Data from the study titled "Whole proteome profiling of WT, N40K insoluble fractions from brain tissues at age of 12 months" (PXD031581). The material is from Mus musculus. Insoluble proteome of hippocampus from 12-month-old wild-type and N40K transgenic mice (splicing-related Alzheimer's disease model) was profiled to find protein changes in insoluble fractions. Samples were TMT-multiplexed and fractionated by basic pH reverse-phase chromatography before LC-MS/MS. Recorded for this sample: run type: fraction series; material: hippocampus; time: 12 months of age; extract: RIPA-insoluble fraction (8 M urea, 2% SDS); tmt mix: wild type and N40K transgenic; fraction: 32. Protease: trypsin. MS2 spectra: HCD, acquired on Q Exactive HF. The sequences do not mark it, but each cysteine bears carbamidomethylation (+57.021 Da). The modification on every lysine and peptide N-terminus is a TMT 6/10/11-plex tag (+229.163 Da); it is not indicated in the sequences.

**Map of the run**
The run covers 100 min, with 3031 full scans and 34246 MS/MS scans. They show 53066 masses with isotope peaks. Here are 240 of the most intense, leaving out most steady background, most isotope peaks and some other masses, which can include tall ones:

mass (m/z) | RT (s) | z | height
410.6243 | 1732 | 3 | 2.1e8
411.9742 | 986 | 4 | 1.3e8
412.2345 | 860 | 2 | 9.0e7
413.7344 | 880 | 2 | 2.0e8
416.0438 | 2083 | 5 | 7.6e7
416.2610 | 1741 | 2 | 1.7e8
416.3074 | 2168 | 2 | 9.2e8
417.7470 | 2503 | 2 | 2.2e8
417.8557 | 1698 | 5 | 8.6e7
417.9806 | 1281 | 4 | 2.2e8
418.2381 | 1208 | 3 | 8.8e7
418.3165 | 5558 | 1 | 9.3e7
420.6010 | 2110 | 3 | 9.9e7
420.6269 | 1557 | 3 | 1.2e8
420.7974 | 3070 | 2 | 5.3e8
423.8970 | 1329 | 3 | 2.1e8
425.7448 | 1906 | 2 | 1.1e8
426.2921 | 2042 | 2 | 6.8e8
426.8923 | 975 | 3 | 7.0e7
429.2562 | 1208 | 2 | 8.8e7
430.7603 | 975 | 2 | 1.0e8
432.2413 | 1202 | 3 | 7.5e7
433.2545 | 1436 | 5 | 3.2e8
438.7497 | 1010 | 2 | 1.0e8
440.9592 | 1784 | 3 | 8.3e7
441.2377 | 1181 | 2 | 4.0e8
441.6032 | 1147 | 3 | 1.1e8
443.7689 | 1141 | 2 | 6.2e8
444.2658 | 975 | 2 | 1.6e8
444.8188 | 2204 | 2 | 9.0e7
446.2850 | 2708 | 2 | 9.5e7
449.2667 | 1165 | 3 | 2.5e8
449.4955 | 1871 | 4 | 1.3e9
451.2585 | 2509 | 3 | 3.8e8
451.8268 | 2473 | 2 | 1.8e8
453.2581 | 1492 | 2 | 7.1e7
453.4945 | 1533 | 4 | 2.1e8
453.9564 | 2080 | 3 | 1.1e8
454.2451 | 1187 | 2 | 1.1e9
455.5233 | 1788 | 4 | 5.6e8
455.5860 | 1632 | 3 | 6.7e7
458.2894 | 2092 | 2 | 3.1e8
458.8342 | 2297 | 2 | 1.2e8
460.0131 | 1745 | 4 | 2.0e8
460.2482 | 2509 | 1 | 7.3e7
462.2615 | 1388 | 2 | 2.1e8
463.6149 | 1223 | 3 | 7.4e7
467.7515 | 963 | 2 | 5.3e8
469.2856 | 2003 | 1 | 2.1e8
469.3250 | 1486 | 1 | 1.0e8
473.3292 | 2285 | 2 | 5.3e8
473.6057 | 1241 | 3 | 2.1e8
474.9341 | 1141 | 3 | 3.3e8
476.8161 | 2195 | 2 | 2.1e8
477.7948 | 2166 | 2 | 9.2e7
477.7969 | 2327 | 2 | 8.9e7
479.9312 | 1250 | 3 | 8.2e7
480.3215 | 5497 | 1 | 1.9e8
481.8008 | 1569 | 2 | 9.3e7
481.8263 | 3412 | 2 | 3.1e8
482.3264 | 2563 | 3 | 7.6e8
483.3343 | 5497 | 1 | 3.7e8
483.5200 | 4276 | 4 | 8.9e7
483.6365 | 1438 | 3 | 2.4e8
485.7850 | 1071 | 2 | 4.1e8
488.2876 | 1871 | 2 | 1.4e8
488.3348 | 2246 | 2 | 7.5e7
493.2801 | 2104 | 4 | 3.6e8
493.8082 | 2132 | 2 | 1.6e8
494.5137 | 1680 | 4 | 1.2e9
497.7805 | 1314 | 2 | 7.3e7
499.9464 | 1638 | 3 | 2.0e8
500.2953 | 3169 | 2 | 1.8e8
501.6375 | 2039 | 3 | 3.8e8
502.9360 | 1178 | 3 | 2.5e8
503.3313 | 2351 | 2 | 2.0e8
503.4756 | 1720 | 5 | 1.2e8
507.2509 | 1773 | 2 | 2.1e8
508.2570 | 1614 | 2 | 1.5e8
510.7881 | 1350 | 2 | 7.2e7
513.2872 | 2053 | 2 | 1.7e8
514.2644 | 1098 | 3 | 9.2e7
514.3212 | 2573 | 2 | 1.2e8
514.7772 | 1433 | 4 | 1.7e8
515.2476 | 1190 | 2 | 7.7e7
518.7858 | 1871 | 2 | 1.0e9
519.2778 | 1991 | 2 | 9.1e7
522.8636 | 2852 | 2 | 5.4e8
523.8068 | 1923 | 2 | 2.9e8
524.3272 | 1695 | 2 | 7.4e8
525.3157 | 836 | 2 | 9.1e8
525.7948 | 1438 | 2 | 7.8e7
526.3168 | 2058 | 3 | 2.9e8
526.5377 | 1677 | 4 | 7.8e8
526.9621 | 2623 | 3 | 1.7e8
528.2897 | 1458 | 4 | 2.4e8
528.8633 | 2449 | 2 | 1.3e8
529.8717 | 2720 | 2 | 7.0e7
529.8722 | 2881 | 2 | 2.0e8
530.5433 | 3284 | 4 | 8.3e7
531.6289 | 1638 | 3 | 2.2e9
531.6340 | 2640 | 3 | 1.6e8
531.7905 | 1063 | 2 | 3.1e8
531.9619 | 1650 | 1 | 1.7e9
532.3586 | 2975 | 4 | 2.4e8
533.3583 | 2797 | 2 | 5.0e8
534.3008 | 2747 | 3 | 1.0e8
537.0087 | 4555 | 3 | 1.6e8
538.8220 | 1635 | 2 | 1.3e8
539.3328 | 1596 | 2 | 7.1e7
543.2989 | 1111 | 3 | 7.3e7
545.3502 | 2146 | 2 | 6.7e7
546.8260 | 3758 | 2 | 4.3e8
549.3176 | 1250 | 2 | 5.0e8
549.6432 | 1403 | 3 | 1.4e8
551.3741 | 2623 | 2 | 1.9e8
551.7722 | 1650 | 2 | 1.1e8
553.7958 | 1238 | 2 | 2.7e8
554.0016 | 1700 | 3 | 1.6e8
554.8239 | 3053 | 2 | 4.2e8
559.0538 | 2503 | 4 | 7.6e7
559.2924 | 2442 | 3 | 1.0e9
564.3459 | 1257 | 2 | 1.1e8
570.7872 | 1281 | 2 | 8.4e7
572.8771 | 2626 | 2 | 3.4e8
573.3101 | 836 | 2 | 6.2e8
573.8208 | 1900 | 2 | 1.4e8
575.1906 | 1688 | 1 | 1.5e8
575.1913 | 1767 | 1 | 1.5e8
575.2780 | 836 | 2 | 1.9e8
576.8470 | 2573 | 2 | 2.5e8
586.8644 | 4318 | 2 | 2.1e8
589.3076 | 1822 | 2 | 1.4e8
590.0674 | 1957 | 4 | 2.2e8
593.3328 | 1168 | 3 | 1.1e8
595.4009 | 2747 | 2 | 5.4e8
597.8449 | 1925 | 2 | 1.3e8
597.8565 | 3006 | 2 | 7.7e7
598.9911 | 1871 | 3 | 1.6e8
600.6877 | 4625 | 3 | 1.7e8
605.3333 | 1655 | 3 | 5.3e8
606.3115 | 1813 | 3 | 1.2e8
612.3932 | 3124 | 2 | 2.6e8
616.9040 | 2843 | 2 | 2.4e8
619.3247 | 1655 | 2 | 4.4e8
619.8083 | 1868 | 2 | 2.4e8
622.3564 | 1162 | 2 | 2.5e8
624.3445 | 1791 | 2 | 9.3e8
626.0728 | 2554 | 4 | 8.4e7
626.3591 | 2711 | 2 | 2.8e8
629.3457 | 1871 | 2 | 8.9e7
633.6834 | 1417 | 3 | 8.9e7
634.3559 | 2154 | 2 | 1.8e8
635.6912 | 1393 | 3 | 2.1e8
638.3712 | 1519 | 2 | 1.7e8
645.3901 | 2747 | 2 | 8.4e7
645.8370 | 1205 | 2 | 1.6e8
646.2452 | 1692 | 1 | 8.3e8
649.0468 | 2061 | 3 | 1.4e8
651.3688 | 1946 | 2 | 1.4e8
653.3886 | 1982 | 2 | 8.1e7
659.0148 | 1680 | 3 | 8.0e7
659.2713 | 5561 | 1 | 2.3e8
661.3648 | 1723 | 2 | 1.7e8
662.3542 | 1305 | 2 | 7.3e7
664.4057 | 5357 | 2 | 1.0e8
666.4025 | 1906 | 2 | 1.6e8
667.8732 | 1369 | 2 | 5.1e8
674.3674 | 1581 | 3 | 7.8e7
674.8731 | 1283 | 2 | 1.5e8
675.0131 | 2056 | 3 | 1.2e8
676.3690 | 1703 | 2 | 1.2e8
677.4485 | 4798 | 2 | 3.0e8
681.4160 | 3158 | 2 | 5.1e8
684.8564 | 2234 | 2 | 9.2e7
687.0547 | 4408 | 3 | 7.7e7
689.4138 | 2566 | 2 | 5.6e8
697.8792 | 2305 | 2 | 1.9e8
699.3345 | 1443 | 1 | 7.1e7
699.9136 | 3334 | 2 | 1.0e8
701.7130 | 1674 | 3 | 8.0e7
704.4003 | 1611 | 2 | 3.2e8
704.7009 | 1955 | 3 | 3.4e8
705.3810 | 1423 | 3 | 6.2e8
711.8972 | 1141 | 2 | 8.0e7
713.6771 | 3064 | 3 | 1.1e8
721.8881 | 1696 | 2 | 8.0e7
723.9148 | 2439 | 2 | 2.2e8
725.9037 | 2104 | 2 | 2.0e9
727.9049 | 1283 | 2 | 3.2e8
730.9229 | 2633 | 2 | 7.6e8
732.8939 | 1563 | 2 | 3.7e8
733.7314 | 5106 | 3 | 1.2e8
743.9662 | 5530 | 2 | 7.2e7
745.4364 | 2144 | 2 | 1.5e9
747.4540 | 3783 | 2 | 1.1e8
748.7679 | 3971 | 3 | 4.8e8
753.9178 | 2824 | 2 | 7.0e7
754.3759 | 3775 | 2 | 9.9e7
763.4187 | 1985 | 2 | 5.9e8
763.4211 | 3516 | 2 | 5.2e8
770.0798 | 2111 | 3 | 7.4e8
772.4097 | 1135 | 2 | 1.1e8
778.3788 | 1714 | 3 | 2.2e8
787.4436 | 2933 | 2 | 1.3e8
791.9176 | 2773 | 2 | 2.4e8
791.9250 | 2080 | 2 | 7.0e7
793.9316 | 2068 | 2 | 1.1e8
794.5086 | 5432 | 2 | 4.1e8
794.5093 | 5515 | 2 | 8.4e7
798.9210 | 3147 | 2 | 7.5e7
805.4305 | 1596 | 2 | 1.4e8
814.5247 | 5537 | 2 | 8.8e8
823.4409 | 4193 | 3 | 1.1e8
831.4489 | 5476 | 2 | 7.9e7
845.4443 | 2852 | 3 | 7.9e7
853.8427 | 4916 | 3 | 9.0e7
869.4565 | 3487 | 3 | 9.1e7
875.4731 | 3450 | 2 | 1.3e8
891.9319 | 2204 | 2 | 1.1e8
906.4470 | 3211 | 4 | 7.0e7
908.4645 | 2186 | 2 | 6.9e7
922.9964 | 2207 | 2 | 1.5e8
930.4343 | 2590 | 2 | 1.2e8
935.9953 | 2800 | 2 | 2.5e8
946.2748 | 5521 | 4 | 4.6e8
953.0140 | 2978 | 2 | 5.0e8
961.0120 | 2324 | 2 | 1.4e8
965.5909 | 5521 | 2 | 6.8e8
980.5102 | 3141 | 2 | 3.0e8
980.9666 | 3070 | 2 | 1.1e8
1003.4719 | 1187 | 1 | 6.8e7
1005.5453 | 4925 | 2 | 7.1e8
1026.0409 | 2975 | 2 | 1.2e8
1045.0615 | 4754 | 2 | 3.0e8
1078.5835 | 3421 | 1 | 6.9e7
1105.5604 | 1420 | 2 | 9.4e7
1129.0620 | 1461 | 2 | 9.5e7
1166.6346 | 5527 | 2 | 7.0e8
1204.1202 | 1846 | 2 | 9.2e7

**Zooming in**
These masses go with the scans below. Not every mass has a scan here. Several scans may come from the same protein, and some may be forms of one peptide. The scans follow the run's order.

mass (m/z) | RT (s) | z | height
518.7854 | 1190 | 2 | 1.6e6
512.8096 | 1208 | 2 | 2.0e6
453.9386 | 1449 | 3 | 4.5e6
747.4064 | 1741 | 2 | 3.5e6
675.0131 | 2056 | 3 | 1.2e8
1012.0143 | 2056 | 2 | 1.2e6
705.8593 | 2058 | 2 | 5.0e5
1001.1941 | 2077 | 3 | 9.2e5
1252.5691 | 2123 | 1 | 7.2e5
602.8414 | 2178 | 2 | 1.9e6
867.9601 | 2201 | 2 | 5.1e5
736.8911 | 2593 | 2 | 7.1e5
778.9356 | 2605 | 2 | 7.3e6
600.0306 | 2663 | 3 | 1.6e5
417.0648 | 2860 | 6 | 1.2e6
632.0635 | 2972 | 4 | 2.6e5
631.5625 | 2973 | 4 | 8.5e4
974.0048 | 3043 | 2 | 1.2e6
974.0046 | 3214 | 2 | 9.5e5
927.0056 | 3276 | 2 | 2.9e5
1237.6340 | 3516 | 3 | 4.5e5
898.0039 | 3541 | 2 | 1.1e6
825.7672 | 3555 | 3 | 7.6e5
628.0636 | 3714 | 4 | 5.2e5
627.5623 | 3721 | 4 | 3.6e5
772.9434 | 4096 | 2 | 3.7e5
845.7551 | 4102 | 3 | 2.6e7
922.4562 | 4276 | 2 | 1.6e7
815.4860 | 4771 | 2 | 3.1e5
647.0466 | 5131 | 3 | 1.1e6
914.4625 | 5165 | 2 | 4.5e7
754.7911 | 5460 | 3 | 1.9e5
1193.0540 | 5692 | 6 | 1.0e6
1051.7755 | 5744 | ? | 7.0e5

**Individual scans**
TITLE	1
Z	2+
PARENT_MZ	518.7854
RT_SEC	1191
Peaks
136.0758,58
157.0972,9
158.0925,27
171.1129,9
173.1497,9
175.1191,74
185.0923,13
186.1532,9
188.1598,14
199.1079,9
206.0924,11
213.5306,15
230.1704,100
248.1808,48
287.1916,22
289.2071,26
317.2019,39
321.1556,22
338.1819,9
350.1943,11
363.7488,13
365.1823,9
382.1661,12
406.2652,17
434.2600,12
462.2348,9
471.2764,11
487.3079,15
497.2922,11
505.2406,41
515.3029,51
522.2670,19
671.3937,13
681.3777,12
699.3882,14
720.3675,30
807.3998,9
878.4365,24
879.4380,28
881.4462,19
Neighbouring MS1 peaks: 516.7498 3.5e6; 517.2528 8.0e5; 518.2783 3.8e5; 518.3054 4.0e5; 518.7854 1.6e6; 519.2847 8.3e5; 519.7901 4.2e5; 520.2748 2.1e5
Rank 1: SPTPSYR
How sure: strong, 95%
Protein: Microtubule-associated serine/threonine-protein kinase 4 (Mast4, Q811L6)
Fragment annotation:
136.0758: imm Y
157.0972: int(PS-CO)
158.0925: y1-NH3
171.1129: int(PT-CO)
175.1191: y1
185.0923: int(PS)
199.1079: int(PT)
230.1704: cleaved tag
289.2071: a1
317.2019: b1
321.1556: y2-NH3
338.1819: y2
487.3079: a3
497.2922: b3-H2O
505.2406: y4-NH3
515.3029: b3
522.2670: y4
671.3937: a5
681.3777: b5-H2O
699.3882: b5
720.3675: y6

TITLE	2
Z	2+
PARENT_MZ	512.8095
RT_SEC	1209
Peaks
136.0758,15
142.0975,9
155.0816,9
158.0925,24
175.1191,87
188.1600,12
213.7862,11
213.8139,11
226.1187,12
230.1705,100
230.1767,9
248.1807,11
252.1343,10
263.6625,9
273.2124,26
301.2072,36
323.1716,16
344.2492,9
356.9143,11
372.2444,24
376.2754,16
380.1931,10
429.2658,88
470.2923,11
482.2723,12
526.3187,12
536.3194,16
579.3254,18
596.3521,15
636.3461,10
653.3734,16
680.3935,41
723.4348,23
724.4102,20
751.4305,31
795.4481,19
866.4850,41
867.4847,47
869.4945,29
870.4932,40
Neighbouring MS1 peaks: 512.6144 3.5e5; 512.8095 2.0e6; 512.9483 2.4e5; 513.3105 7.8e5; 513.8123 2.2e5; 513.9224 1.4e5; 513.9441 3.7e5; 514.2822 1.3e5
Rank 1: AAGPPGAVR
How sure: very strong, 99%
Protein: High affinity cAMP-specific and IBMX-insensitive 3',5'-cyclic phosphodiesterase 8B (Pde8b, E9Q4S1)
Fragment annotation:
155.0816: int(GP)
158.0925: y1-NH3
175.1191: y1
226.1187: int(AGP)
230.1705: cleaved tag
252.1343: int(GPP)
273.2124: a1
301.2072: b1
323.1716: int(AGPP)
344.2492: a2
372.2444: b2
429.2658: b3
482.2723: y5-NH3
526.3187: b4
579.3254: y6-NH3
596.3521: y6
636.3461: y7-NH3
653.3734: y7
680.3935: b6
723.4348: a7
724.4102: y8
751.4305: b7

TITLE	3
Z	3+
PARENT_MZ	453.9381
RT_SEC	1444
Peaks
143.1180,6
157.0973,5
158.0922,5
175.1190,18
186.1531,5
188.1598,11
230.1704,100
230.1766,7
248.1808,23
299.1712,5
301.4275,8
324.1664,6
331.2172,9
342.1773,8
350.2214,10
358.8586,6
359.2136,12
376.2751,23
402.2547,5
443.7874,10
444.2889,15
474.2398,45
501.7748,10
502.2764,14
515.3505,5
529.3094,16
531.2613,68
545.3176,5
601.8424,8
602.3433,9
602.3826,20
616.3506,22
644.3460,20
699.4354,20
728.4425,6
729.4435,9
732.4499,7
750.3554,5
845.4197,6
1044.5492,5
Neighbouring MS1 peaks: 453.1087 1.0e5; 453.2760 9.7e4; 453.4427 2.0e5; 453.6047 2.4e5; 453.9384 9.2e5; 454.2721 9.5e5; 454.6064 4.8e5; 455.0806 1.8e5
Rank 1: EDGIPSRK
How sure: very strong, 98%
Protein: MAP/microtubule affinity-regulating kinase 3 (Mark3, Q03141)
Fragment annotation:
230.1704: cleaved tag
331.2172: a1
350.2214: y4-NH3^2
359.2136: b1
376.2751: y1
443.7874: y6^2
474.2398: b2
515.3505: y2-NH3
531.2613: b3
602.3826: y3-NH3
616.3506: a4
644.3460: b4
699.4354: y4-NH3

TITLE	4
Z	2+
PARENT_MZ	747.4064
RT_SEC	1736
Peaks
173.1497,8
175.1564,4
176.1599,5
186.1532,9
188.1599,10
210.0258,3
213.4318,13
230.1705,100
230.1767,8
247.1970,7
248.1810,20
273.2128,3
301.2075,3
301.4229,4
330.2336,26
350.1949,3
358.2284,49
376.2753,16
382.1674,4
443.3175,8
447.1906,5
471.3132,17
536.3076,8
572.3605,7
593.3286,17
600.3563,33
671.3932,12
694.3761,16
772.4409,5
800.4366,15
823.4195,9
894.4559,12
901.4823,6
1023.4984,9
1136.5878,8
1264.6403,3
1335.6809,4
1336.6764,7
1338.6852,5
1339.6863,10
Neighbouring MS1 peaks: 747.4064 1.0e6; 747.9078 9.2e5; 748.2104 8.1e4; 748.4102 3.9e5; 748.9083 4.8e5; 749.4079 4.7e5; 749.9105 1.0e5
Rank 1: QLEAETGCK
How sure: very strong, 99%
Protein: KH domain-containing RNA-binding protein QKI (Qki, Q9QYS9)
Fragment annotation:
230.1705: cleaved tag
330.2336: a1
358.2284: b1
376.2753: y1
443.3175: a2
471.3132: b2
536.3076: y2
572.3605: a3
593.3286: y3
600.3563: b3
671.3932: b4
694.3761: y4
772.4409: a5
800.4366: b5
823.4195: y5
894.4559: y6
901.4823: b6
1023.4984: y7
1136.5878: y8

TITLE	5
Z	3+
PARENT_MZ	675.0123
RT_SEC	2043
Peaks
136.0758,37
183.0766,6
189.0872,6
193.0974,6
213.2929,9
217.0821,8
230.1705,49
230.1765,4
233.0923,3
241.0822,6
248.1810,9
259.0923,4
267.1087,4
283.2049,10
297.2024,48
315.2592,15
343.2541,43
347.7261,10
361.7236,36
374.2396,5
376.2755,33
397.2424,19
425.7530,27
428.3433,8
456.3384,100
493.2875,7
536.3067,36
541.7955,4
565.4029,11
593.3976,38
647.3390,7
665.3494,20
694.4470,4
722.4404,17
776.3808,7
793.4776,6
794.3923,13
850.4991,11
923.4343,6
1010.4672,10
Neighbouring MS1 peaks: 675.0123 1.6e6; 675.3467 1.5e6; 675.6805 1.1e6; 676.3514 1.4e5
Rank 1: IIHEAGYSEEECK
How sure: very strong, 99%
Protein: Guanine nucleotide-binding protein G(i) subunit alpha-1 (Gnai1, B2RSH2)
Fragment annotation:
136.0758: imm Y
189.0872: int(SE-CO)
217.0821: int(SE)
230.1705: cleaved tag
241.0822: int(EE-H2O)
259.0923: int(EE)
267.1087: int(HE)
297.2024: b3^2
315.2592: a1
343.2541: b1
361.7236: b4^2
376.2755: y1
397.2424: b5^2
425.7530: b6^2
428.3433: a2
456.3384: b2
536.3067: y2
541.7955: b8-H2O^2
565.4029: a3
593.3976: b3
647.3390: y3-H2O
665.3494: y3
694.4470: a4
722.4404: b4
776.3808: y4-H2O
793.4776: b5
794.3923: y4
850.4991: b6
923.4343: y5
1010.4672: y6

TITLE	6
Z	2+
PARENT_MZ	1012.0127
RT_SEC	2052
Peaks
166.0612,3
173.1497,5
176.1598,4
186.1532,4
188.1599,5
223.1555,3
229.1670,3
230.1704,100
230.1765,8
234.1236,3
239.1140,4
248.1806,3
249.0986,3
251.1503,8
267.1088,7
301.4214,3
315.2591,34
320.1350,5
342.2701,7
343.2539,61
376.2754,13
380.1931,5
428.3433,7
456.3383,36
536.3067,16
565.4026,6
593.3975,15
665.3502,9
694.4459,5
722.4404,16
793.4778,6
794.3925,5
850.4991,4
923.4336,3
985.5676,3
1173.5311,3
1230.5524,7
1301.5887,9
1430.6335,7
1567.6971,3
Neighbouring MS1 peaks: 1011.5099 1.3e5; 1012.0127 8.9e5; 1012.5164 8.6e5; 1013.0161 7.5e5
Same neutral mass as scan 5, in a different charge state and at about the same time. Recurring here: scan 5's b4, b5, b6, y1, y2, y3, y4 and y5.
Rank 1: IIHEAGYSEEECK
How sure: very strong, 99%
Protein: Guanine nucleotide-binding protein G(i) subunit alpha-1 (Gnai1, B2RSH2)
Fragment annotation:
223.1555: int(IH-CO)
230.1704: cleaved tag
239.1140: int(HE-CO)
249.0986: int(HE-H2O)
251.1503: int(IH)
267.1088: int(HE)
315.2591: a1
343.2539: b1
376.2754: y1
380.1931: int(IHE)
428.3433: a2
456.3383: b2
536.3067: y2
565.4026: a3
593.3975: b3
665.3502: y3
694.4459: a4
722.4404: b4
793.4778: b5
794.3925: y4
850.4991: b6
923.4336: y5
1173.5311: y7
1230.5524: y8
1301.5887: y9
1430.6335: y10
1567.6971: y11

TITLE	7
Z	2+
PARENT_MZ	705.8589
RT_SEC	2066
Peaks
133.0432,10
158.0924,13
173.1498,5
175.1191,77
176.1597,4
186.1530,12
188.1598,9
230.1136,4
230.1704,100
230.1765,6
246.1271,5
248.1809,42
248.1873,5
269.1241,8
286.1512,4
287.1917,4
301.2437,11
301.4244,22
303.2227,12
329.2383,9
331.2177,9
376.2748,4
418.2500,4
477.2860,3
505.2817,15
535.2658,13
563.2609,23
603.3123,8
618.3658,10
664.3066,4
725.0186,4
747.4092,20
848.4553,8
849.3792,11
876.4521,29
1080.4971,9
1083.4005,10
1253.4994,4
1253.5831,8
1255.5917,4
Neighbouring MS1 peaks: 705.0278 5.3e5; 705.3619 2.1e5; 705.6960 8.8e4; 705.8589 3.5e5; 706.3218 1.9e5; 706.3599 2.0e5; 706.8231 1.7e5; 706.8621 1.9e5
Rank 1: TSSLEEMTQR
How sure: very strong, 99%
Protein: Microtubule-actin cross-linking factor 1, isoforms 1/2/3/4 (Macf1, Q9QXZ0)
Fragment annotation:
158.0924: y1-NH3
175.1191: y1
230.1704: cleaved tag
286.1512: y2-NH3
303.2227: a1
331.2177: b1
418.2500: b2
477.2860: a3
505.2817: b3
535.2658: y4
618.3658: b4
664.3066: y5
747.4092: b5
848.4553: a6
876.4521: b6
1080.4971: y9
Probably mixed in: VNCMDCLDR (2+), giving y4 563.2609, b3 603.3123, b5 849.3792, y8 1083.4005

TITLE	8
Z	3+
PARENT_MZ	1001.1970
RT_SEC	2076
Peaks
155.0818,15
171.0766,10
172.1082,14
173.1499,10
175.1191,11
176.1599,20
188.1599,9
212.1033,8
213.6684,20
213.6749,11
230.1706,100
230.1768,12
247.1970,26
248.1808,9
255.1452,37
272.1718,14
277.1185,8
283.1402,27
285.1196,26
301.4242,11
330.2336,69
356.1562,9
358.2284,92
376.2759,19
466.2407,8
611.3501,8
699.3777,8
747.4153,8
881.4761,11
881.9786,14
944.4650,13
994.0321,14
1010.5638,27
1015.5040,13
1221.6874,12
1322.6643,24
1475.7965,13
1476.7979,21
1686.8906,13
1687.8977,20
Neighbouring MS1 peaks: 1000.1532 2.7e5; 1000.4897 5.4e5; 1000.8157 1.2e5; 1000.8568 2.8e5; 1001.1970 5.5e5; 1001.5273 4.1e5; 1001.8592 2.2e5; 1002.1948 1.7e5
Rank 1: QPGSNSGSAPGQPNPGTARPTLSSGPVPR isolated at M+1
How sure: moderate, 75%
Other possibilities: QPGSNSGSAPGQ[Deamidated]PNPGTARPTLSSGPVPR, very weak, 5%; QPGSNSGSAPGQPN[Deamidated]PGTARPTLSSGPVPR, very weak, 5%
Deamidation and a 13C precursor both add about 1 Da.
Protein: Protein SPT2 homolog (Spty2d1, Q68FG3)
Fragment annotation for the leading candidate:
175.1191: y1
230.1706: cleaved tag
255.1452: y2-NH3
272.1718: y2
283.1402: int(PGQ)
330.2336: a1
356.1562: int(PGSN)
358.2284: b1
699.3777: y7
944.4650: b8
1010.5638: y10
1015.5040: b9
1475.7965: y15-NH3
1476.7979: y15-NH3 M+1
1686.8906: y17-NH3
1687.8977: y17-NH3 M+1

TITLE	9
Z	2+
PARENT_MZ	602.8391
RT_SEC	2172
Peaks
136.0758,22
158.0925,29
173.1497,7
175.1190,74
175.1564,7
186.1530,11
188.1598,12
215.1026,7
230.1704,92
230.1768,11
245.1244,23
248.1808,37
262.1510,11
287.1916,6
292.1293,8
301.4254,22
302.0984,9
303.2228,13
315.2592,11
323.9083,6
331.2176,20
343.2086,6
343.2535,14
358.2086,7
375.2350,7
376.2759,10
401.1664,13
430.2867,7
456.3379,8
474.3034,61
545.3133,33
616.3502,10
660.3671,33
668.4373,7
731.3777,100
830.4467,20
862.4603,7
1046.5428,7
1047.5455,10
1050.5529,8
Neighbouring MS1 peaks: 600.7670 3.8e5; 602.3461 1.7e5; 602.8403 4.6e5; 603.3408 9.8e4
Rank 1: TVDADVLSR
How sure: very strong, 99%
Protein: BOS complex subunit NCLN (Ncln, Q8VCM8)
Fragment annotation:
158.0925: y1-NH3
175.1190: y1
215.1026: int(VD)
230.1704: cleaved tag
245.1244: y2-NH3
262.1510: y2
302.0984: int(DAD)
303.2228: a1
331.2176: b1
358.2086: y3-NH3
375.2350: y3
401.1664: int(VDAD)
430.2867: b2
474.3034: y4
545.3133: b3
616.3502: b4
660.3671: y6
731.3777: b5
830.4467: b6

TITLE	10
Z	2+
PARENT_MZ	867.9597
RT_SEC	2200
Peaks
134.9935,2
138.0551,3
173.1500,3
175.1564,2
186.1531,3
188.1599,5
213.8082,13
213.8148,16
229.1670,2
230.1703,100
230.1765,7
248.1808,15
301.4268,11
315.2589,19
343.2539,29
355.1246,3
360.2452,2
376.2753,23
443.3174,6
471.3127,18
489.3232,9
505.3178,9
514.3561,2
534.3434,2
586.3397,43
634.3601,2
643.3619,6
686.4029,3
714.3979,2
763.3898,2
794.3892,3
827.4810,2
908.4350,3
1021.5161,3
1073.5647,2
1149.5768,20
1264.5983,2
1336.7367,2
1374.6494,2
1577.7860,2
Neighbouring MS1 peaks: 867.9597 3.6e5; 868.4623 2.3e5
Rank 1: IQN[Deamidated]GALNCEEK
How sure: very strong, 99%
Protein: Microtubule-actin cross-linking factor 1, isoforms 1/2/3/4 (Macf1, Q9QXZ0)
Fragment annotation:
230.1703: cleaved tag
315.2589: a1
343.2539: b1
376.2753: y1
443.3174: a2
471.3127: b2
505.3178: y2
586.3397: b3
634.3601: y3
643.3619: b4
686.4029: a5
714.3979: b5
794.3892: y4
827.4810: b6
908.4350: y5
1021.5161: y6
1149.5768: y8
1264.5983: y9
1374.6494: y10-H2O

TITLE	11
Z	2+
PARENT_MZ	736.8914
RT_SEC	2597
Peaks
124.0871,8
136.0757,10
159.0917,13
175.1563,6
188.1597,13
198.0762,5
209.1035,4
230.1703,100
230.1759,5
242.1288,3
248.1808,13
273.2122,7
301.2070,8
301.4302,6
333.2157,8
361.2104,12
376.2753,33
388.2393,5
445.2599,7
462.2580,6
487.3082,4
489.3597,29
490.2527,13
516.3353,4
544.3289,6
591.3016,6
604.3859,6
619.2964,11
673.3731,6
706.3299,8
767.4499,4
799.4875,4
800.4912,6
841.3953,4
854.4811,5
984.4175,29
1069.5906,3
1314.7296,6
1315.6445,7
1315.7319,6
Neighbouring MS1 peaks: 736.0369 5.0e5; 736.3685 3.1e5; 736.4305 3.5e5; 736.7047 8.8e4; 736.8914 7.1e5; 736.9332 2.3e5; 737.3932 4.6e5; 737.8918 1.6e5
Rank 1: MEESYDLK
How sure: very strong, 99%
Protein: Serpin B10 (Serpinb10, Q8K1K6)
Fragment annotation:
136.0757: imm Y
230.1703: cleaved tag
333.2157: a1
361.2104: b1
376.2753: y1
462.2580: a2
489.3597: y2
490.2527: b2
591.3016: a3
604.3859: y3
619.2964: b3
706.3299: b4
767.4499: y4
854.4811: y5
984.4175: b6

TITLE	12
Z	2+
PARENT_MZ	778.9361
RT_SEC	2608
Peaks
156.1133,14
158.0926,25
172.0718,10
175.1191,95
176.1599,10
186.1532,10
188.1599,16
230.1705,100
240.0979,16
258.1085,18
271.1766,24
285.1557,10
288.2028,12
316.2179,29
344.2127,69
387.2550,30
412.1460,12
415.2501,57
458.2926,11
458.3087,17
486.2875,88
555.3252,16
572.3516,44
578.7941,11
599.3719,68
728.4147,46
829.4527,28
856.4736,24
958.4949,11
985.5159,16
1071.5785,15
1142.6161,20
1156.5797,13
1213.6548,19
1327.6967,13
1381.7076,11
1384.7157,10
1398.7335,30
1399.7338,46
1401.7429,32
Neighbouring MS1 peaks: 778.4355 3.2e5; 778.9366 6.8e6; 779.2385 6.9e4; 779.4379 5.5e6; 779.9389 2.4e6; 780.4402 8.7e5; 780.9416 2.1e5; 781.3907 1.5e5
Rank 1: NAALEQENGLLR
How sure: very strong, 99%
Protein: TSC22 domain family protein 4 (Tsc22d4, Q9EQN3)
Fragment annotation:
158.0926: y1-NH3
172.0718: int(NG)
175.1191: y1
230.1705: cleaved tag
240.0979: int(EQ-H2O)
258.1085: int(EQ)
271.1766: y2-NH3
285.1557: int(NGL)
288.2028: y2
316.2179: a1
344.2127: b1
387.2550: a2
415.2501: b2
458.2926: a3
458.3087: y4
486.2875: b3
555.3252: y5-NH3
572.3516: y5
599.3719: b4
728.4147: b5
829.4527: y7
856.4736: b6
958.4949: y8
985.5159: b7
1071.5785: y9
1142.6161: y10
1156.5797: b9
1213.6548: y11

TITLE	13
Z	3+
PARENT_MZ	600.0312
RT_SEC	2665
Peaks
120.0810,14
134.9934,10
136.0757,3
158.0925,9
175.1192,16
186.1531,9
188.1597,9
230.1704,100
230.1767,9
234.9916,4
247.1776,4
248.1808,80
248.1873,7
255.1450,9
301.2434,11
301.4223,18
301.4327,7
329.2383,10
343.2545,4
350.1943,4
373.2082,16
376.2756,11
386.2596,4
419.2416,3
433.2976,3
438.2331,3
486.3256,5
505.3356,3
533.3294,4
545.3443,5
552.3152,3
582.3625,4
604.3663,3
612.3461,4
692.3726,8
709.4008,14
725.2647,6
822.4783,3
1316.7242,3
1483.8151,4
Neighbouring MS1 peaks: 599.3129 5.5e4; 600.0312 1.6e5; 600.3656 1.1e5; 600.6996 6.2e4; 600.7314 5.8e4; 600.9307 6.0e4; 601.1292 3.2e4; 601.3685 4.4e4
Rank 1: VGFAAGKPPVSGPR
How sure: very strong, 99%
Protein: Microtubule-actin cross-linking factor 1, isoforms 1/2/3/4 (Macf1, Q9QXZ0)
Fragment annotation:
120.0810: imm F
158.0925: y1-NH3
175.1192: y1
230.1704: cleaved tag
255.1450: y2-NH3
301.2434: a1
329.2383: b1
386.2596: b2
438.2331: int(PPVSG)
486.3256: int(AGK)
505.3356: a3
533.3294: b3
545.3443: b7^2
604.3663: b4
612.3461: y6
692.3726: y7-NH3
709.4008: y7

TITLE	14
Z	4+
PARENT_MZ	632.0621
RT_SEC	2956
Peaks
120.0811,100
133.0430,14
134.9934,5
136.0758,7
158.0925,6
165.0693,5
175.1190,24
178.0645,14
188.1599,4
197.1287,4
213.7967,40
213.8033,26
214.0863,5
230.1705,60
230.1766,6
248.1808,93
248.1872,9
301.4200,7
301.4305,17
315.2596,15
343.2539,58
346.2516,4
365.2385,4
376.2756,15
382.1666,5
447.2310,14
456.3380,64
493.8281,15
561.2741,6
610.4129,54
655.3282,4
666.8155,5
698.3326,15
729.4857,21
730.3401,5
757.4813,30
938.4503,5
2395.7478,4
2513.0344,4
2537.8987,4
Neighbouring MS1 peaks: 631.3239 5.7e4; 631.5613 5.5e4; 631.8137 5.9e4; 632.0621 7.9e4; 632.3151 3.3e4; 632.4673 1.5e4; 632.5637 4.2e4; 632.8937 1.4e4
Rank 1: IIPGFM[Oxidation]CQGGDFTRHNGTGGR isolated at M+2
How sure: strong, 90%
Protein: Peptidyl-prolyl cis-trans isomerase A (Ppia, P17742)
Fragment annotation:
120.0811: imm F
133.0430: imm C(cam)
158.0925: y1-NH3
175.1190: y1
230.1705: cleaved tag
315.2596: a1
343.2539: b1
447.2310: y5
456.3380: b2
561.2741: y6
610.4129: b4
698.3326: y7
729.4857: a5
730.3401: y14^2
757.4813: b5
938.4503: y9-NH3

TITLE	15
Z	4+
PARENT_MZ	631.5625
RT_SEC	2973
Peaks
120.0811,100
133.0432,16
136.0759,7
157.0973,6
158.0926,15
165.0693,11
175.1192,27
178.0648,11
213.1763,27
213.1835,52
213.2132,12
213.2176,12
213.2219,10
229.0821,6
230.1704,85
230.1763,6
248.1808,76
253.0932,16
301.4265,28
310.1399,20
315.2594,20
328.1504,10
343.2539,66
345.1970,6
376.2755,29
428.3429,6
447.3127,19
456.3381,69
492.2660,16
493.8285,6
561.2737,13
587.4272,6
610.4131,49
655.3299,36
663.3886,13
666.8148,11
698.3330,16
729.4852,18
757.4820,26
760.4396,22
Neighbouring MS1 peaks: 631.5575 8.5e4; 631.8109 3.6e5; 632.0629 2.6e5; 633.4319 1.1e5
Rank 1: IIPGFM[Oxidation]CQGGDFTRHNGTGGR
How sure: strong, 90%
Protein: Peptidyl-prolyl cis-trans isomerase A (Ppia, P17742)
Fragment annotation:
120.0811: imm F
133.0432: imm C(cam)
158.0926: y1-NH3
175.1192: y1
230.1704: cleaved tag
315.2594: a1
343.2539: b1
428.3429: a2
456.3381: b2
561.2737: y6
610.4131: b4
698.3330: y7
729.4852: a5
757.4820: b5

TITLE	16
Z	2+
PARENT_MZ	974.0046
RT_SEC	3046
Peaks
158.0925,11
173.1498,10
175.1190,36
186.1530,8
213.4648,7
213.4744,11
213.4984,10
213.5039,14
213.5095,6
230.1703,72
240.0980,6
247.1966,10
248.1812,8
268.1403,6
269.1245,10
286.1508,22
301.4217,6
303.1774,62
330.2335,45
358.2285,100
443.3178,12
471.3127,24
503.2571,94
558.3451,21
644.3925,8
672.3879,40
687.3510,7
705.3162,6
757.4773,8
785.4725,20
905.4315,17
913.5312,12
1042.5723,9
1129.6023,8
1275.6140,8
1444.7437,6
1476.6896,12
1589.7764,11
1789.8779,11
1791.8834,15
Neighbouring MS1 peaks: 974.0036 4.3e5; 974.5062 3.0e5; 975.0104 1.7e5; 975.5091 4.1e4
Rank 1: QISNLQQ[Deamidated]SISDAEQR
How sure: very strong, 98%
Protein: Keratin, type II cytoskeletal 1 (KRT1, P04264, Homo sapiens) (or a close relative), a common contaminant
Fragment annotation:
158.0925: y1-NH3
175.1190: y1
230.1703: cleaved tag
286.1508: y2-NH3
303.1774: y2
330.2335: a1
358.2285: b1
443.3178: a2
471.3127: b2
503.2571: y4
558.3451: b3
644.3925: a4
672.3879: b4
705.3162: y6
757.4773: a5
785.4725: b5
905.4315: y8
913.5312: b6
1042.5723: b7
1129.6023: b8
1275.6140: y11
1444.7437: b11
1476.6896: y13
1589.7764: y14

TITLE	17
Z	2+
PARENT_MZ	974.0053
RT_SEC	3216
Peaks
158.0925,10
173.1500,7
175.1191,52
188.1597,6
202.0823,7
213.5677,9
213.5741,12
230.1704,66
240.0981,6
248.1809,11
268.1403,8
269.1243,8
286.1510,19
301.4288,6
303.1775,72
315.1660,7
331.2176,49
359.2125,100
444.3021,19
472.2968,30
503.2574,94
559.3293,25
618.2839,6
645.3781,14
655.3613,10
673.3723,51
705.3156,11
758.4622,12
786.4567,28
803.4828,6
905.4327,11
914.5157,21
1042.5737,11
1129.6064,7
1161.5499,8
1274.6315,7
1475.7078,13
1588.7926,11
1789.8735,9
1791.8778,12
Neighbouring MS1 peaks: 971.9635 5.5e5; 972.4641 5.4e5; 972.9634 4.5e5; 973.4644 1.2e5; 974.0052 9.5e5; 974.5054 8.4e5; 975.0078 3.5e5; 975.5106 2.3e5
Same precursor as scan 16, but 3 min later. A modification may sit on another residue here, which would move the fragments between the two sites. Shared peaks include that scan's b7, b8, y1, y2, y4, y6 and y8.
Rank 1: Q[Deamidated]ISNLQQSISDAEQR
How sure: very strong, 99%
Protein: Keratin, type II cytoskeletal 1 (KRT1, P04264, Homo sapiens) (or a close relative), a common contaminant
Fragment annotation:
158.0925: y1-NH3
175.1191: y1
202.0823: int(SN)
230.1704: cleaved tag
286.1510: y2-NH3
303.1775: y2
315.1660: int(ISN)
331.2176: a1
359.2125: b1
444.3021: a2
472.2968: b2
503.2574: y4
559.3293: b3
618.2839: y5
645.3781: a4
655.3613: b4-H2O
673.3723: b4
705.3156: y6
758.4622: a5
786.4567: b5
905.4327: y8
914.5157: b6
1042.5737: b7
1129.6064: b8
1161.5499: y10
1274.6315: y11
1475.7078: y13
1588.7926: y14

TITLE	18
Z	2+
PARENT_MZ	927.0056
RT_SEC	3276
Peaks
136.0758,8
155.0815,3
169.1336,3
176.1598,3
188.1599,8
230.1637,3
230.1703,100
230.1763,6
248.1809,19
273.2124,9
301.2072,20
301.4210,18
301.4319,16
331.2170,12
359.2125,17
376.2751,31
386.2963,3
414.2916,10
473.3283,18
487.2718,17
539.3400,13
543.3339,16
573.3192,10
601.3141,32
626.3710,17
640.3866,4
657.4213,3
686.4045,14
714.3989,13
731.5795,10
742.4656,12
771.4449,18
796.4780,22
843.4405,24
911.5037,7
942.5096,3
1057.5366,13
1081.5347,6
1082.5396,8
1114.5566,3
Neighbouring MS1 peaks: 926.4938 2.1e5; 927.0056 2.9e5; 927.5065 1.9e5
Rank 1: EQNIEVDGLSYK
How sure: very strong, 99%
Protein: Netrin receptor DCC (Dcc, P70211)
Fragment annotation:
136.0758: imm Y
230.1703: cleaved tag
331.2170: a1
359.2125: b1
376.2751: y1
487.2718: b2
539.3400: y2
573.3192: a3
601.3141: b3
626.3710: y3
686.4045: a4
714.3989: b4
796.4780: y5
843.4405: b5
911.5037: y6
942.5096: b6
1057.5366: b7
1114.5566: b8
Probably mixed in: ALELDPDNDTYK (2+), giving b2 414.2916, b3 543.3339, y3 640.3866, b5 771.4449, y7 1081.5347

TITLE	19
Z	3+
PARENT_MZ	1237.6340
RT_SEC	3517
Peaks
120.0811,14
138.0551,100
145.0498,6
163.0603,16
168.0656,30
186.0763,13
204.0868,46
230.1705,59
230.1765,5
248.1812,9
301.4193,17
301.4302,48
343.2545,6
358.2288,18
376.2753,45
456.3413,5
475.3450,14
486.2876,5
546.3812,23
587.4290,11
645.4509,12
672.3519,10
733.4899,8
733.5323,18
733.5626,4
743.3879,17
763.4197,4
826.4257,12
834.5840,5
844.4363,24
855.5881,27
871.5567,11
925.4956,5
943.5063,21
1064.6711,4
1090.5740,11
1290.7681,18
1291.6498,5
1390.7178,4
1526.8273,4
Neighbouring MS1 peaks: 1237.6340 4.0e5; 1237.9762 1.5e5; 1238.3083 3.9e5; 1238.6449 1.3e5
Rank 1: QQEGATVFSNVAGDSLNTENEPEETTKK
How sure: very strong, 99%
Protein: Calcium/manganese antiporter SLC30A10 (Slc30a10, Q3UVU3)
Fragment annotation:
120.0811: imm F
230.1705: cleaved tag
358.2288: b1
376.2753: y1
486.2876: b2
672.3519: b4
733.5323: y2
743.3879: b5
826.4257: b6-H2O
834.5840: y3
844.4363: b6
925.4956: b7-H2O
943.5063: b7
1064.6711: y5
1090.5740: b8
1290.7681: y7
1291.6498: b10
1390.7178: b11

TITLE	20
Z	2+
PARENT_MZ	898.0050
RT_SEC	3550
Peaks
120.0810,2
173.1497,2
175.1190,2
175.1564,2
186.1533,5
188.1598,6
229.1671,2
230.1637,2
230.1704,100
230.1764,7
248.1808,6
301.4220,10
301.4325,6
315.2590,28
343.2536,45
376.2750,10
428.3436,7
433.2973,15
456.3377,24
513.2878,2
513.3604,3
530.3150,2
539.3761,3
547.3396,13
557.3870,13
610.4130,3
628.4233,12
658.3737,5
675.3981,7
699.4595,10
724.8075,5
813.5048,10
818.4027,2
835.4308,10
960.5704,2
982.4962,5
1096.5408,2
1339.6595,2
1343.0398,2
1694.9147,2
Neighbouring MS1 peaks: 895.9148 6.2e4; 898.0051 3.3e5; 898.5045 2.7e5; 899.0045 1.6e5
Rank 1: LITAANFCQNGK
How sure: very strong, 99%
Protein: WD repeat-containing protein 44 (Wdr44, Q6NVE8)
Fragment annotation:
120.0810: imm F
230.1704: cleaved tag
315.2590: a1
343.2536: b1
376.2750: y1
428.3436: a2
433.2973: y2
456.3377: b2
530.3150: y3-NH3
539.3761: b3-H2O
547.3396: y3
557.3870: b3
610.4130: b4-H2O
628.4233: b4
658.3737: y4-NH3
675.3981: y4
699.4595: b5
813.5048: b6
818.4027: y5-NH3
835.4308: y5
960.5704: b7
982.4962: y6
1096.5408: y7
1339.6595: y10

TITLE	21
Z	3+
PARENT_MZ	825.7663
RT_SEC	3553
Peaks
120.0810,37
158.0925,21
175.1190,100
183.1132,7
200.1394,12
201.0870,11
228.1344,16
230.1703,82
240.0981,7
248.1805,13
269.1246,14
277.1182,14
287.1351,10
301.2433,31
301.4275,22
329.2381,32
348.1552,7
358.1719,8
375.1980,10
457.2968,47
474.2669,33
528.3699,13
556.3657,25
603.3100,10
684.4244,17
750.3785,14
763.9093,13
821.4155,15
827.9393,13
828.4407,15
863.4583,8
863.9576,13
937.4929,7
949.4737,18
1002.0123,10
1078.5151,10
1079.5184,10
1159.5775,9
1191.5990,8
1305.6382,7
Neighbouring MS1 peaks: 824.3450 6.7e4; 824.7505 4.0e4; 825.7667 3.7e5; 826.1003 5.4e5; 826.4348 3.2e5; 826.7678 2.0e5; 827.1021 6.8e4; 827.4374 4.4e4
Rank 1: VQVQSNRENLEQAFEVAER
How sure: very strong, 99%
Protein: Microtubule-actin cross-linking factor 1, isoforms 1/2/3/4 (Macf1, Q9QXZ0)
Fragment annotation:
120.0810: imm F
158.0925: y1-NH3
175.1190: y1
200.1394: int(QV-CO)
201.0870: int(AE)
228.1344: int(QV)
230.1703: cleaved tag
277.1182: int(FE)
287.1351: y2-NH3
301.2433: a1
329.2381: b1
348.1552: int(AFE)
358.1719: y3-NH3
375.1980: y3
457.2968: b2
474.2669: y4
528.3699: a3
556.3657: b3
603.3100: y5
684.4244: b4
750.3785: y6
763.9093: b11^2
821.4155: y7
827.9393: b12^2
828.4407: b12^2 M+1
863.4583: b13^2
863.9576: b13^2 M+1
949.4737: y8
1078.5151: y9
1079.5184: y9 M+1
1191.5990: y10
1305.6382: y11

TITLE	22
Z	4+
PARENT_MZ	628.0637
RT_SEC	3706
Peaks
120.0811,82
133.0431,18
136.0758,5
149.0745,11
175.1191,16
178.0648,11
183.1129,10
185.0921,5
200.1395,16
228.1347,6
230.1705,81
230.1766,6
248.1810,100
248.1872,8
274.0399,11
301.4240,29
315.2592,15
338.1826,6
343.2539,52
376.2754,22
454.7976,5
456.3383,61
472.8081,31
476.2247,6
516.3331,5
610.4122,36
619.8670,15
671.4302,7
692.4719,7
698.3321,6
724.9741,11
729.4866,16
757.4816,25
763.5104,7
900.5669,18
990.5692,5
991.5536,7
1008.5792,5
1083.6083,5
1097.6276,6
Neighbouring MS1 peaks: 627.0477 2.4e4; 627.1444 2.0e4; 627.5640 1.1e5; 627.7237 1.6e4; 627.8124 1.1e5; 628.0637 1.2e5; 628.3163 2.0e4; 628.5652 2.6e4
Rank 1: IIPGFMCQGGDFTRHNGTGGR isolated at M+2
How sure: strong, 90%
Protein: Peptidyl-prolyl cis-trans isomerase A (Ppia, P17742)
Fragment annotation:
120.0811: imm F
133.0431: imm C(cam)
175.1191: y1
230.1705: cleaved tag
315.2592: a1
343.2539: b1
456.3383: b2
610.4122: b4
698.3321: y7
729.4866: a5
757.4816: b5

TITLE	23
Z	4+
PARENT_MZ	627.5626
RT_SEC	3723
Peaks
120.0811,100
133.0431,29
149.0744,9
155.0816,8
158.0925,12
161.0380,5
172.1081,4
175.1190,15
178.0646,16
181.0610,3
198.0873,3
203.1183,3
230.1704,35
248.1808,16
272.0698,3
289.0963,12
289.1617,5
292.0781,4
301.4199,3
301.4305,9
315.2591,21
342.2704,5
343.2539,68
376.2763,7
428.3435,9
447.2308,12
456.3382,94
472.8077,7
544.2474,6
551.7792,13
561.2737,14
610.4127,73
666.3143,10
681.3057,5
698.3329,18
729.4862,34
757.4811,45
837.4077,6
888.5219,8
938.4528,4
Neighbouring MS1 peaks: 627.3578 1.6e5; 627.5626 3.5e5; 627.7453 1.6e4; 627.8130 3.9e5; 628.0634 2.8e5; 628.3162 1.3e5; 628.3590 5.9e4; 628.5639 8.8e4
Relative to scan 15, the neutral mass is about 16.00 Da lighter. Recurring here: that scan's b1, b2, b4, b5, y1, y6 and y7.
Rank 1: IIPGFMCQGGDFTRHNGTGGR
How sure: very strong, 99%
Protein: Peptidyl-prolyl cis-trans isomerase A (Ppia, P17742)
Fragment annotation:
120.0811: imm F
133.0431: imm C(cam)
155.0816: int(PG)
158.0925: y1-NH3
175.1190: y1
230.1704: cleaved tag
289.0963: int(CQ)
289.1617: y3
292.0781: int(MC)
315.2591: a1
343.2539: b1
428.3435: a2
447.2308: y5
456.3382: b2
544.2474: y6-NH3
551.7792: y10^2
561.2737: y6
610.4127: b4
666.3143: y13^2
681.3057: y7-NH3
698.3329: y7
729.4862: a5
757.4811: b5
837.4077: y8-NH3
888.5219: b6
938.4528: y9-NH3

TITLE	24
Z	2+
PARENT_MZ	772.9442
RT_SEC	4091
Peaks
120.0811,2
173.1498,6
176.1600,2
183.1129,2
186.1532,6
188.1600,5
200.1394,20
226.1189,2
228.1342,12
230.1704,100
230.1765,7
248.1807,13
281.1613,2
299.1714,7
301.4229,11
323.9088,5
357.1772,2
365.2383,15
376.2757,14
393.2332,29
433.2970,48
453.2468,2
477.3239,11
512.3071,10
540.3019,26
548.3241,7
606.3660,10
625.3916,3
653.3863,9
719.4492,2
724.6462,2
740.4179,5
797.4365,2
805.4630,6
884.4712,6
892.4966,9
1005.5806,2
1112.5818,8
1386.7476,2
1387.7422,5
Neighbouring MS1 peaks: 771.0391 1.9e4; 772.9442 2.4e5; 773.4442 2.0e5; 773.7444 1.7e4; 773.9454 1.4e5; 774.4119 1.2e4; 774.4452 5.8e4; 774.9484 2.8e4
Rank 1: YFLSGSLDGK
How sure: very strong, 99%
Protein: WD repeat-containing protein 44 (Wdr44, Q6NVE8)
Fragment annotation:
120.0811: imm F
230.1704: cleaved tag
365.2383: a1
376.2757: y1
393.2332: b1
433.2970: y2
512.3071: a2
540.3019: b2
548.3241: y3
625.3916: a3
653.3863: b3
740.4179: b4
797.4365: b5
805.4630: y6
884.4712: b6
892.4966: y7
1005.5806: y8
1112.5818: b8

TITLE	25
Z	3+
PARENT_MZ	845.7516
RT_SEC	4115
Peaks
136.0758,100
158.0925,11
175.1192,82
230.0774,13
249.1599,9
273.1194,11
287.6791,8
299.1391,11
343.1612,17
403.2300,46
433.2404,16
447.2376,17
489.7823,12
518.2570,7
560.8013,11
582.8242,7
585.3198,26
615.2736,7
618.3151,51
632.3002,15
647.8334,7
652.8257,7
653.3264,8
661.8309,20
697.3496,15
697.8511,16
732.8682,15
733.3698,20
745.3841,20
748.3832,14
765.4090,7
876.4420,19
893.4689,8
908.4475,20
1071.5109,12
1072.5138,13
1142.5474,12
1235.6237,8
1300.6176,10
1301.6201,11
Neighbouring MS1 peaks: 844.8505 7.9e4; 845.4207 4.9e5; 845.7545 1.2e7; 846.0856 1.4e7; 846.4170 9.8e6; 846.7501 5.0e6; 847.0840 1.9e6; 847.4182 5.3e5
Rank 1: SREYQLNDSAAYYLNDLDR
How sure: very strong, 99%
Protein: Guanine nucleotide-binding protein G(i) subunit alpha-1 (Gnai1, B2RSH2)
Fragment annotation:
136.0758: imm Y
158.0925: y1-NH3
175.1192: y1
230.0774: int(ND)
273.1194: y2-NH3
343.1612: int(LND)
403.2300: y3
447.2376: b5^2
518.2570: y4
560.8013: b7^2
585.3198: b3-NH3
615.2736: y5-NH3
618.3151: b8^2
632.3002: y5
652.8257: b9-H2O^2
653.3264: b9-H2O^2 M+1
661.8309: b9^2
697.3496: b10^2
697.8511: b10^2 M+1
732.8682: b11^2
733.3698: b11^2 M+1
745.3841: y6
748.3832: b4-NH3
765.4090: b4
876.4420: b5-NH3
893.4689: b5
908.4475: y7
1071.5109: y8
1072.5138: y8 M+1
1142.5474: y9
1235.6237: b8
1300.6176: y11
1301.6201: y11 M+1

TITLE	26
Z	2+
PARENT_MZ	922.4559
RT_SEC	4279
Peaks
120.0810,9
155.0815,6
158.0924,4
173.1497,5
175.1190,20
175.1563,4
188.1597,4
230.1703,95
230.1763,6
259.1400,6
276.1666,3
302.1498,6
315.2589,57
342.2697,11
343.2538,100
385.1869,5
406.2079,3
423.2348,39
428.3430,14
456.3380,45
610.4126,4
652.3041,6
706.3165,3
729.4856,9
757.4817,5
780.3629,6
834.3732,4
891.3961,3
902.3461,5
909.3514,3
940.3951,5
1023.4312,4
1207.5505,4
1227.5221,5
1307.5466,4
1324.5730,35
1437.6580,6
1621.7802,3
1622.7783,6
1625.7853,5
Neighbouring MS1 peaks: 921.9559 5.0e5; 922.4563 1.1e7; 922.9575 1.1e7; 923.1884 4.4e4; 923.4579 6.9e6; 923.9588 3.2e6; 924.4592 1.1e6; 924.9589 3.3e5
Against scan 15, this peptide measures about 679.32 Da lighter. Recurring here: scan 15's b1, b2, b4, b5 and y1.
Rank 1: IIPGFM[Oxidation]CQGGDFTR
How sure: very strong, 99%
Protein: Peptidyl-prolyl cis-trans isomerase A (Ppia, P17742)
Fragment annotation:
120.0810: imm F
155.0815: int(PG)
158.0924: y1-NH3
175.1190: y1
230.1703: cleaved tag
259.1400: y2-NH3
276.1666: y2
302.1498: int(PGF)
315.2589: a1
343.2538: b1
406.2079: y3-NH3
423.2348: y3
428.3430: a2
456.3380: b2
610.4126: b4
652.3041: y6
729.4856: a5
757.4817: b5
780.3629: y7
940.3951: y8
1023.4312: y9-CH4SO
1227.5221: y11-CH4SO
1324.5730: y12-CH4SO
1437.6580: y13-CH4SO

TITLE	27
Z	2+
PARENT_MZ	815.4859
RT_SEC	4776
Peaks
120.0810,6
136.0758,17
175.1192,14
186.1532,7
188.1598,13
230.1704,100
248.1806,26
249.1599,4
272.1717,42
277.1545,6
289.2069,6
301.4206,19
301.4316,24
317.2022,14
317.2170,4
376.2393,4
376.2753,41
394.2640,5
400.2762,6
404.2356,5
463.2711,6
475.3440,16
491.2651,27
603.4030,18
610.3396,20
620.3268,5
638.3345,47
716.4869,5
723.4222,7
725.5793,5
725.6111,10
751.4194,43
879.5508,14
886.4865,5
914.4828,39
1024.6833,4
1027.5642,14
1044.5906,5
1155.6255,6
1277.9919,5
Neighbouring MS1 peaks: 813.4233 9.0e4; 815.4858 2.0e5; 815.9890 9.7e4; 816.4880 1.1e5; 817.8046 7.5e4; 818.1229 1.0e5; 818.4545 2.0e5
Rank 1: SSSFLYLQVK
How sure: very strong, 99%
Protein: Protein HTATIP2 (Htatip2, Q9Z2G9)
Fragment annotation:
120.0810: imm F
136.0758: imm Y
230.1704: cleaved tag
249.1599: int(LY-CO)
277.1545: int(LY)
289.2069: a1
317.2022: b1
376.2393: a2
376.2753: y1
404.2356: b2
463.2711: a3
475.3440: y2
491.2651: b3
603.4030: y3
610.3396: a4
620.3268: b4-H2O
638.3345: b4
716.4869: y4
723.4222: a5
751.4194: b5
879.5508: y5
886.4865: a6
914.4828: b6
1027.5642: b7
1155.6255: b8

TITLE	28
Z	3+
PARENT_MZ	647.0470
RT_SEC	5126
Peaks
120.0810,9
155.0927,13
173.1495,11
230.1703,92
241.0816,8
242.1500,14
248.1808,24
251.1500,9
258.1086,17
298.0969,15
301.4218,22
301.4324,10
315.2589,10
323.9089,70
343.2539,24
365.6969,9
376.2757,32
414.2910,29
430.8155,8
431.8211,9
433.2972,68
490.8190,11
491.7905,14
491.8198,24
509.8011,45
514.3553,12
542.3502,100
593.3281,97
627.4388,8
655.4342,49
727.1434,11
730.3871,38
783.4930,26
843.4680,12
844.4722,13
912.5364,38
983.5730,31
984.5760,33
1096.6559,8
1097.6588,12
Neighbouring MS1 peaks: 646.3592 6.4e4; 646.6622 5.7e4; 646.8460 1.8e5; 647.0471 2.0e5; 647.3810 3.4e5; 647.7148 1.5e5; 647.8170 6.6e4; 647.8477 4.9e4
Rank 1: IAQLQEALLHCGK
How sure: very strong, 99%
Protein: Microtubule-actin cross-linking factor 1, isoforms 1/2/3/4 (Macf1, Q9QXZ0)
Fragment annotation:
230.1703: cleaved tag
242.1500: int(QL)
251.1500: int(LH)
258.1086: int(QE)
298.0969: int(HC)
315.2589: a1
343.2539: b1
365.6969: y4^2
376.2757: y1
414.2910: b2
433.2972: y2
514.3553: a3
542.3502: b3
593.3281: y3
627.4388: a4
655.4342: b4
730.3871: y4
783.4930: b5
843.4680: y5
912.5364: b6
983.5730: b7
984.5760: b7 M+1
1096.6559: b8

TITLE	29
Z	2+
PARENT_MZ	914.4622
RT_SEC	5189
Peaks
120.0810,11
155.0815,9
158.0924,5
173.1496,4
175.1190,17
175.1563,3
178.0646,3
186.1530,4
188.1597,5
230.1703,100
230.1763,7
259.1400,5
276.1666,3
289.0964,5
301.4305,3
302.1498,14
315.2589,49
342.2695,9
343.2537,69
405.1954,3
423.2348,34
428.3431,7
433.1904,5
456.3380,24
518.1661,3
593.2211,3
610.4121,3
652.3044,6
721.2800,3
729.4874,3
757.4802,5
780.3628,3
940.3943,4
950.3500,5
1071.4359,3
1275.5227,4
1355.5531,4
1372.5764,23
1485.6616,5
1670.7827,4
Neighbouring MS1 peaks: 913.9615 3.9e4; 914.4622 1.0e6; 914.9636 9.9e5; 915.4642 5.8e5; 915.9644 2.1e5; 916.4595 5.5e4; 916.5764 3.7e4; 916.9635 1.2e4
Compared with scan 26, this peptide measures about 15.99 Da lighter. The peaks in common include scan 26's b4, b5, y1, y2, y3, y6, y7 and y8.
Rank 1: IIPGFMCQGGDFTR
How sure: very strong, 99%
Protein: Peptidyl-prolyl cis-trans isomerase A (Ppia, P17742)
Fragment annotation:
120.0810: imm F
155.0815: int(PG)
158.0924: y1-NH3
175.1190: y1
230.1703: cleaved tag
259.1400: y2-NH3
276.1666: y2
289.0964: int(CQ)
302.1498: int(PGF)
315.2589: a1
343.2537: b1
423.2348: y3
428.3431: a2
433.1904: int(PGFM)
456.3380: b2
593.2211: int(PGFMC)
610.4121: b4
652.3044: y6
721.2800: int(PGFMCQ)
729.4874: a5
757.4802: b5
780.3628: y7
940.3943: y8
1071.4359: y9
1275.5227: y11
1355.5531: y12-NH3
1372.5764: y12
1485.6616: y13

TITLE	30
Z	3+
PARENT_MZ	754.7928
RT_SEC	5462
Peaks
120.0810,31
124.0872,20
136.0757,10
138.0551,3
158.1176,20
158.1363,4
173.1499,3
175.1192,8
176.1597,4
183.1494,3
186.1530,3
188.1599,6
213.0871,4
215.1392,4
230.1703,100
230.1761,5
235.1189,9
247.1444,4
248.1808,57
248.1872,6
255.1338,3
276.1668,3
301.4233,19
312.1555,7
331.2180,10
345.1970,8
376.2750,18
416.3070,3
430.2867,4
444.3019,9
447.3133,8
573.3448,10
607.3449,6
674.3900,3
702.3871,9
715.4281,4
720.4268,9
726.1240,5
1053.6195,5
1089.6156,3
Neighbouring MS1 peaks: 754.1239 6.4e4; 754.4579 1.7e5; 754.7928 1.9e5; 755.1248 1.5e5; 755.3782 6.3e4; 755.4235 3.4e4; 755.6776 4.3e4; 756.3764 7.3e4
Rank 1: TIEELQQKILCAK isolated at M+1
How sure: strong, 95%
Protein: Keratin, type I cuticular Ha4 (Krt34, Q9D646) (or a close relative), a common contaminant
Fragment annotation:
230.1703: cleaved tag
331.2180: b1
376.2750: y1
416.3070: a2
430.2867: y2-NH3
444.3019: b2
447.3133: y2
573.3448: b3
607.3449: y3
674.3900: a4
702.3871: b4
715.4281: y8-NH3^2
720.4268: y4

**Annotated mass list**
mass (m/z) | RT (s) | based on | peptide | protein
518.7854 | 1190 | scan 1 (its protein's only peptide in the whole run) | SPTPSYR | Mast4 (rests on one peptide)
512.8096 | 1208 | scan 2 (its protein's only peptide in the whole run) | AAGPPGAVR | Pde8b (rests on one peptide)
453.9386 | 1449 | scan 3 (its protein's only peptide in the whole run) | EDGIPSRK | Mark3 (rests on one peptide)
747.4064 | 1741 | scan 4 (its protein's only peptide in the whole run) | QLEAETGCK | Qki (rests on one peptide)
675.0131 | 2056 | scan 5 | IIHEAGYSEEECK | Gnai1
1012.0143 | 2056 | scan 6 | IIHEAGYSEEECK | Gnai1
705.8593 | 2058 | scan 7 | TSSLEEMTQR | Macf1
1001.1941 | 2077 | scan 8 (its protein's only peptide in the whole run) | QPGSNSGSAPGQPNPGTARPTLSSGPVPR isolated at M+1 (uncertain) | Spty2d1 (rests on one peptide)
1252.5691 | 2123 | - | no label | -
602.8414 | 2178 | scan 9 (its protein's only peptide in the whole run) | TVDADVLSR | Ncln (rests on one peptide)
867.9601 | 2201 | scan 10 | IQN[Deamidated]GALNCEEK | Macf1
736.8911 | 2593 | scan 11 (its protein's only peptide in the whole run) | MEESYDLK | Serpinb10 (rests on one peptide)
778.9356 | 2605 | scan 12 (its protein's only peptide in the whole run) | NAALEQENGLLR | Tsc22d4 (rests on one peptide)
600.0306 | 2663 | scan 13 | VGFAAGKPPVSGPR | Macf1
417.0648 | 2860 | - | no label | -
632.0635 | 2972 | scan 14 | IIPGFM[Oxidation]CQGGDFTRHNGTGGR isolated at M+2 | Ppia
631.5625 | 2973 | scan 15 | IIPGFM[Oxidation]CQGGDFTRHNGTGGR | Ppia
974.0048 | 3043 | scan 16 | QISNLQQ[Deamidated]SISDAEQR | KRT1 of Homo sapiens (or a close relative), a contaminant
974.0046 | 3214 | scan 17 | Q[Deamidated]ISNLQQSISDAEQR | KRT1 of Homo sapiens (or a close relative), a contaminant
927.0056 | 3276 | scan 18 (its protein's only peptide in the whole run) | EQNIEVDGLSYK | Dcc (rests on one peptide)
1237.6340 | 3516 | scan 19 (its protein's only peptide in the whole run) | QQEGATVFSNVAGDSLNTENEPEETTKK | Slc30a10 (rests on one peptide)
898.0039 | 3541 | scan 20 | LITAANFCQNGK | Wdr44
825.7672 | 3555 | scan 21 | VQVQSNRENLEQAFEVAER | Macf1
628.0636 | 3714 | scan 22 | IIPGFMCQGGDFTRHNGTGGR isolated at M+2 | Ppia
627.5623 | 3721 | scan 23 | IIPGFMCQGGDFTRHNGTGGR | Ppia
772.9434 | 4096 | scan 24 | YFLSGSLDGK | Wdr44
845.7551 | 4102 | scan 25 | SREYQLNDSAAYYLNDLDR | Gnai1
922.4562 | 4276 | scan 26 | IIPGFM[Oxidation]CQGGDFTR | Ppia
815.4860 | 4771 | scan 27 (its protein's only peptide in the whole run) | SSSFLYLQVK | Htatip2 (rests on one peptide)
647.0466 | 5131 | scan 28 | IAQLQEALLHCGK | Macf1
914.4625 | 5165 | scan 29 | IIPGFMCQGGDFTR | Ppia
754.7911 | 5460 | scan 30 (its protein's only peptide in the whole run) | TIEELQQKILCAK isolated at M+1 | Krt34 (or a close relative), a contaminant (rests on one peptide)
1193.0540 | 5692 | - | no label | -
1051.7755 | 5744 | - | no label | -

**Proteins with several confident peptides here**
- Scans 5, 6 and 25: 2 peptides of Guanine nucleotide-binding protein G(i) subunit alpha-1 (Gnai1, B2RSH2). These scans cover residues 55-67 and 143-161 of its 354 residues.
- Scans 7, 10, 13, 21 and 28: 5 peptides of Microtubule-actin cross-linking factor 1, isoforms 1/2/3/4 (Macf1, Q9QXZ0). These scans cover residues 246-264, 436-446, 1945-1958, 4966-4975 and 5295-5307 of its 7354 residues.
- Scans 14, 15, 22, 23, 26 and 29: 2 peptides of Peptidyl-prolyl cis-trans isomerase A (Ppia, P17742). These scans cover residues 56-76 of its 164 residues.
- Scans 20 and 24: 2 peptides of WD repeat-containing protein 44 (Wdr44, Q6NVE8). These scans cover residues 664-673 and 696-707 of its 915 residues.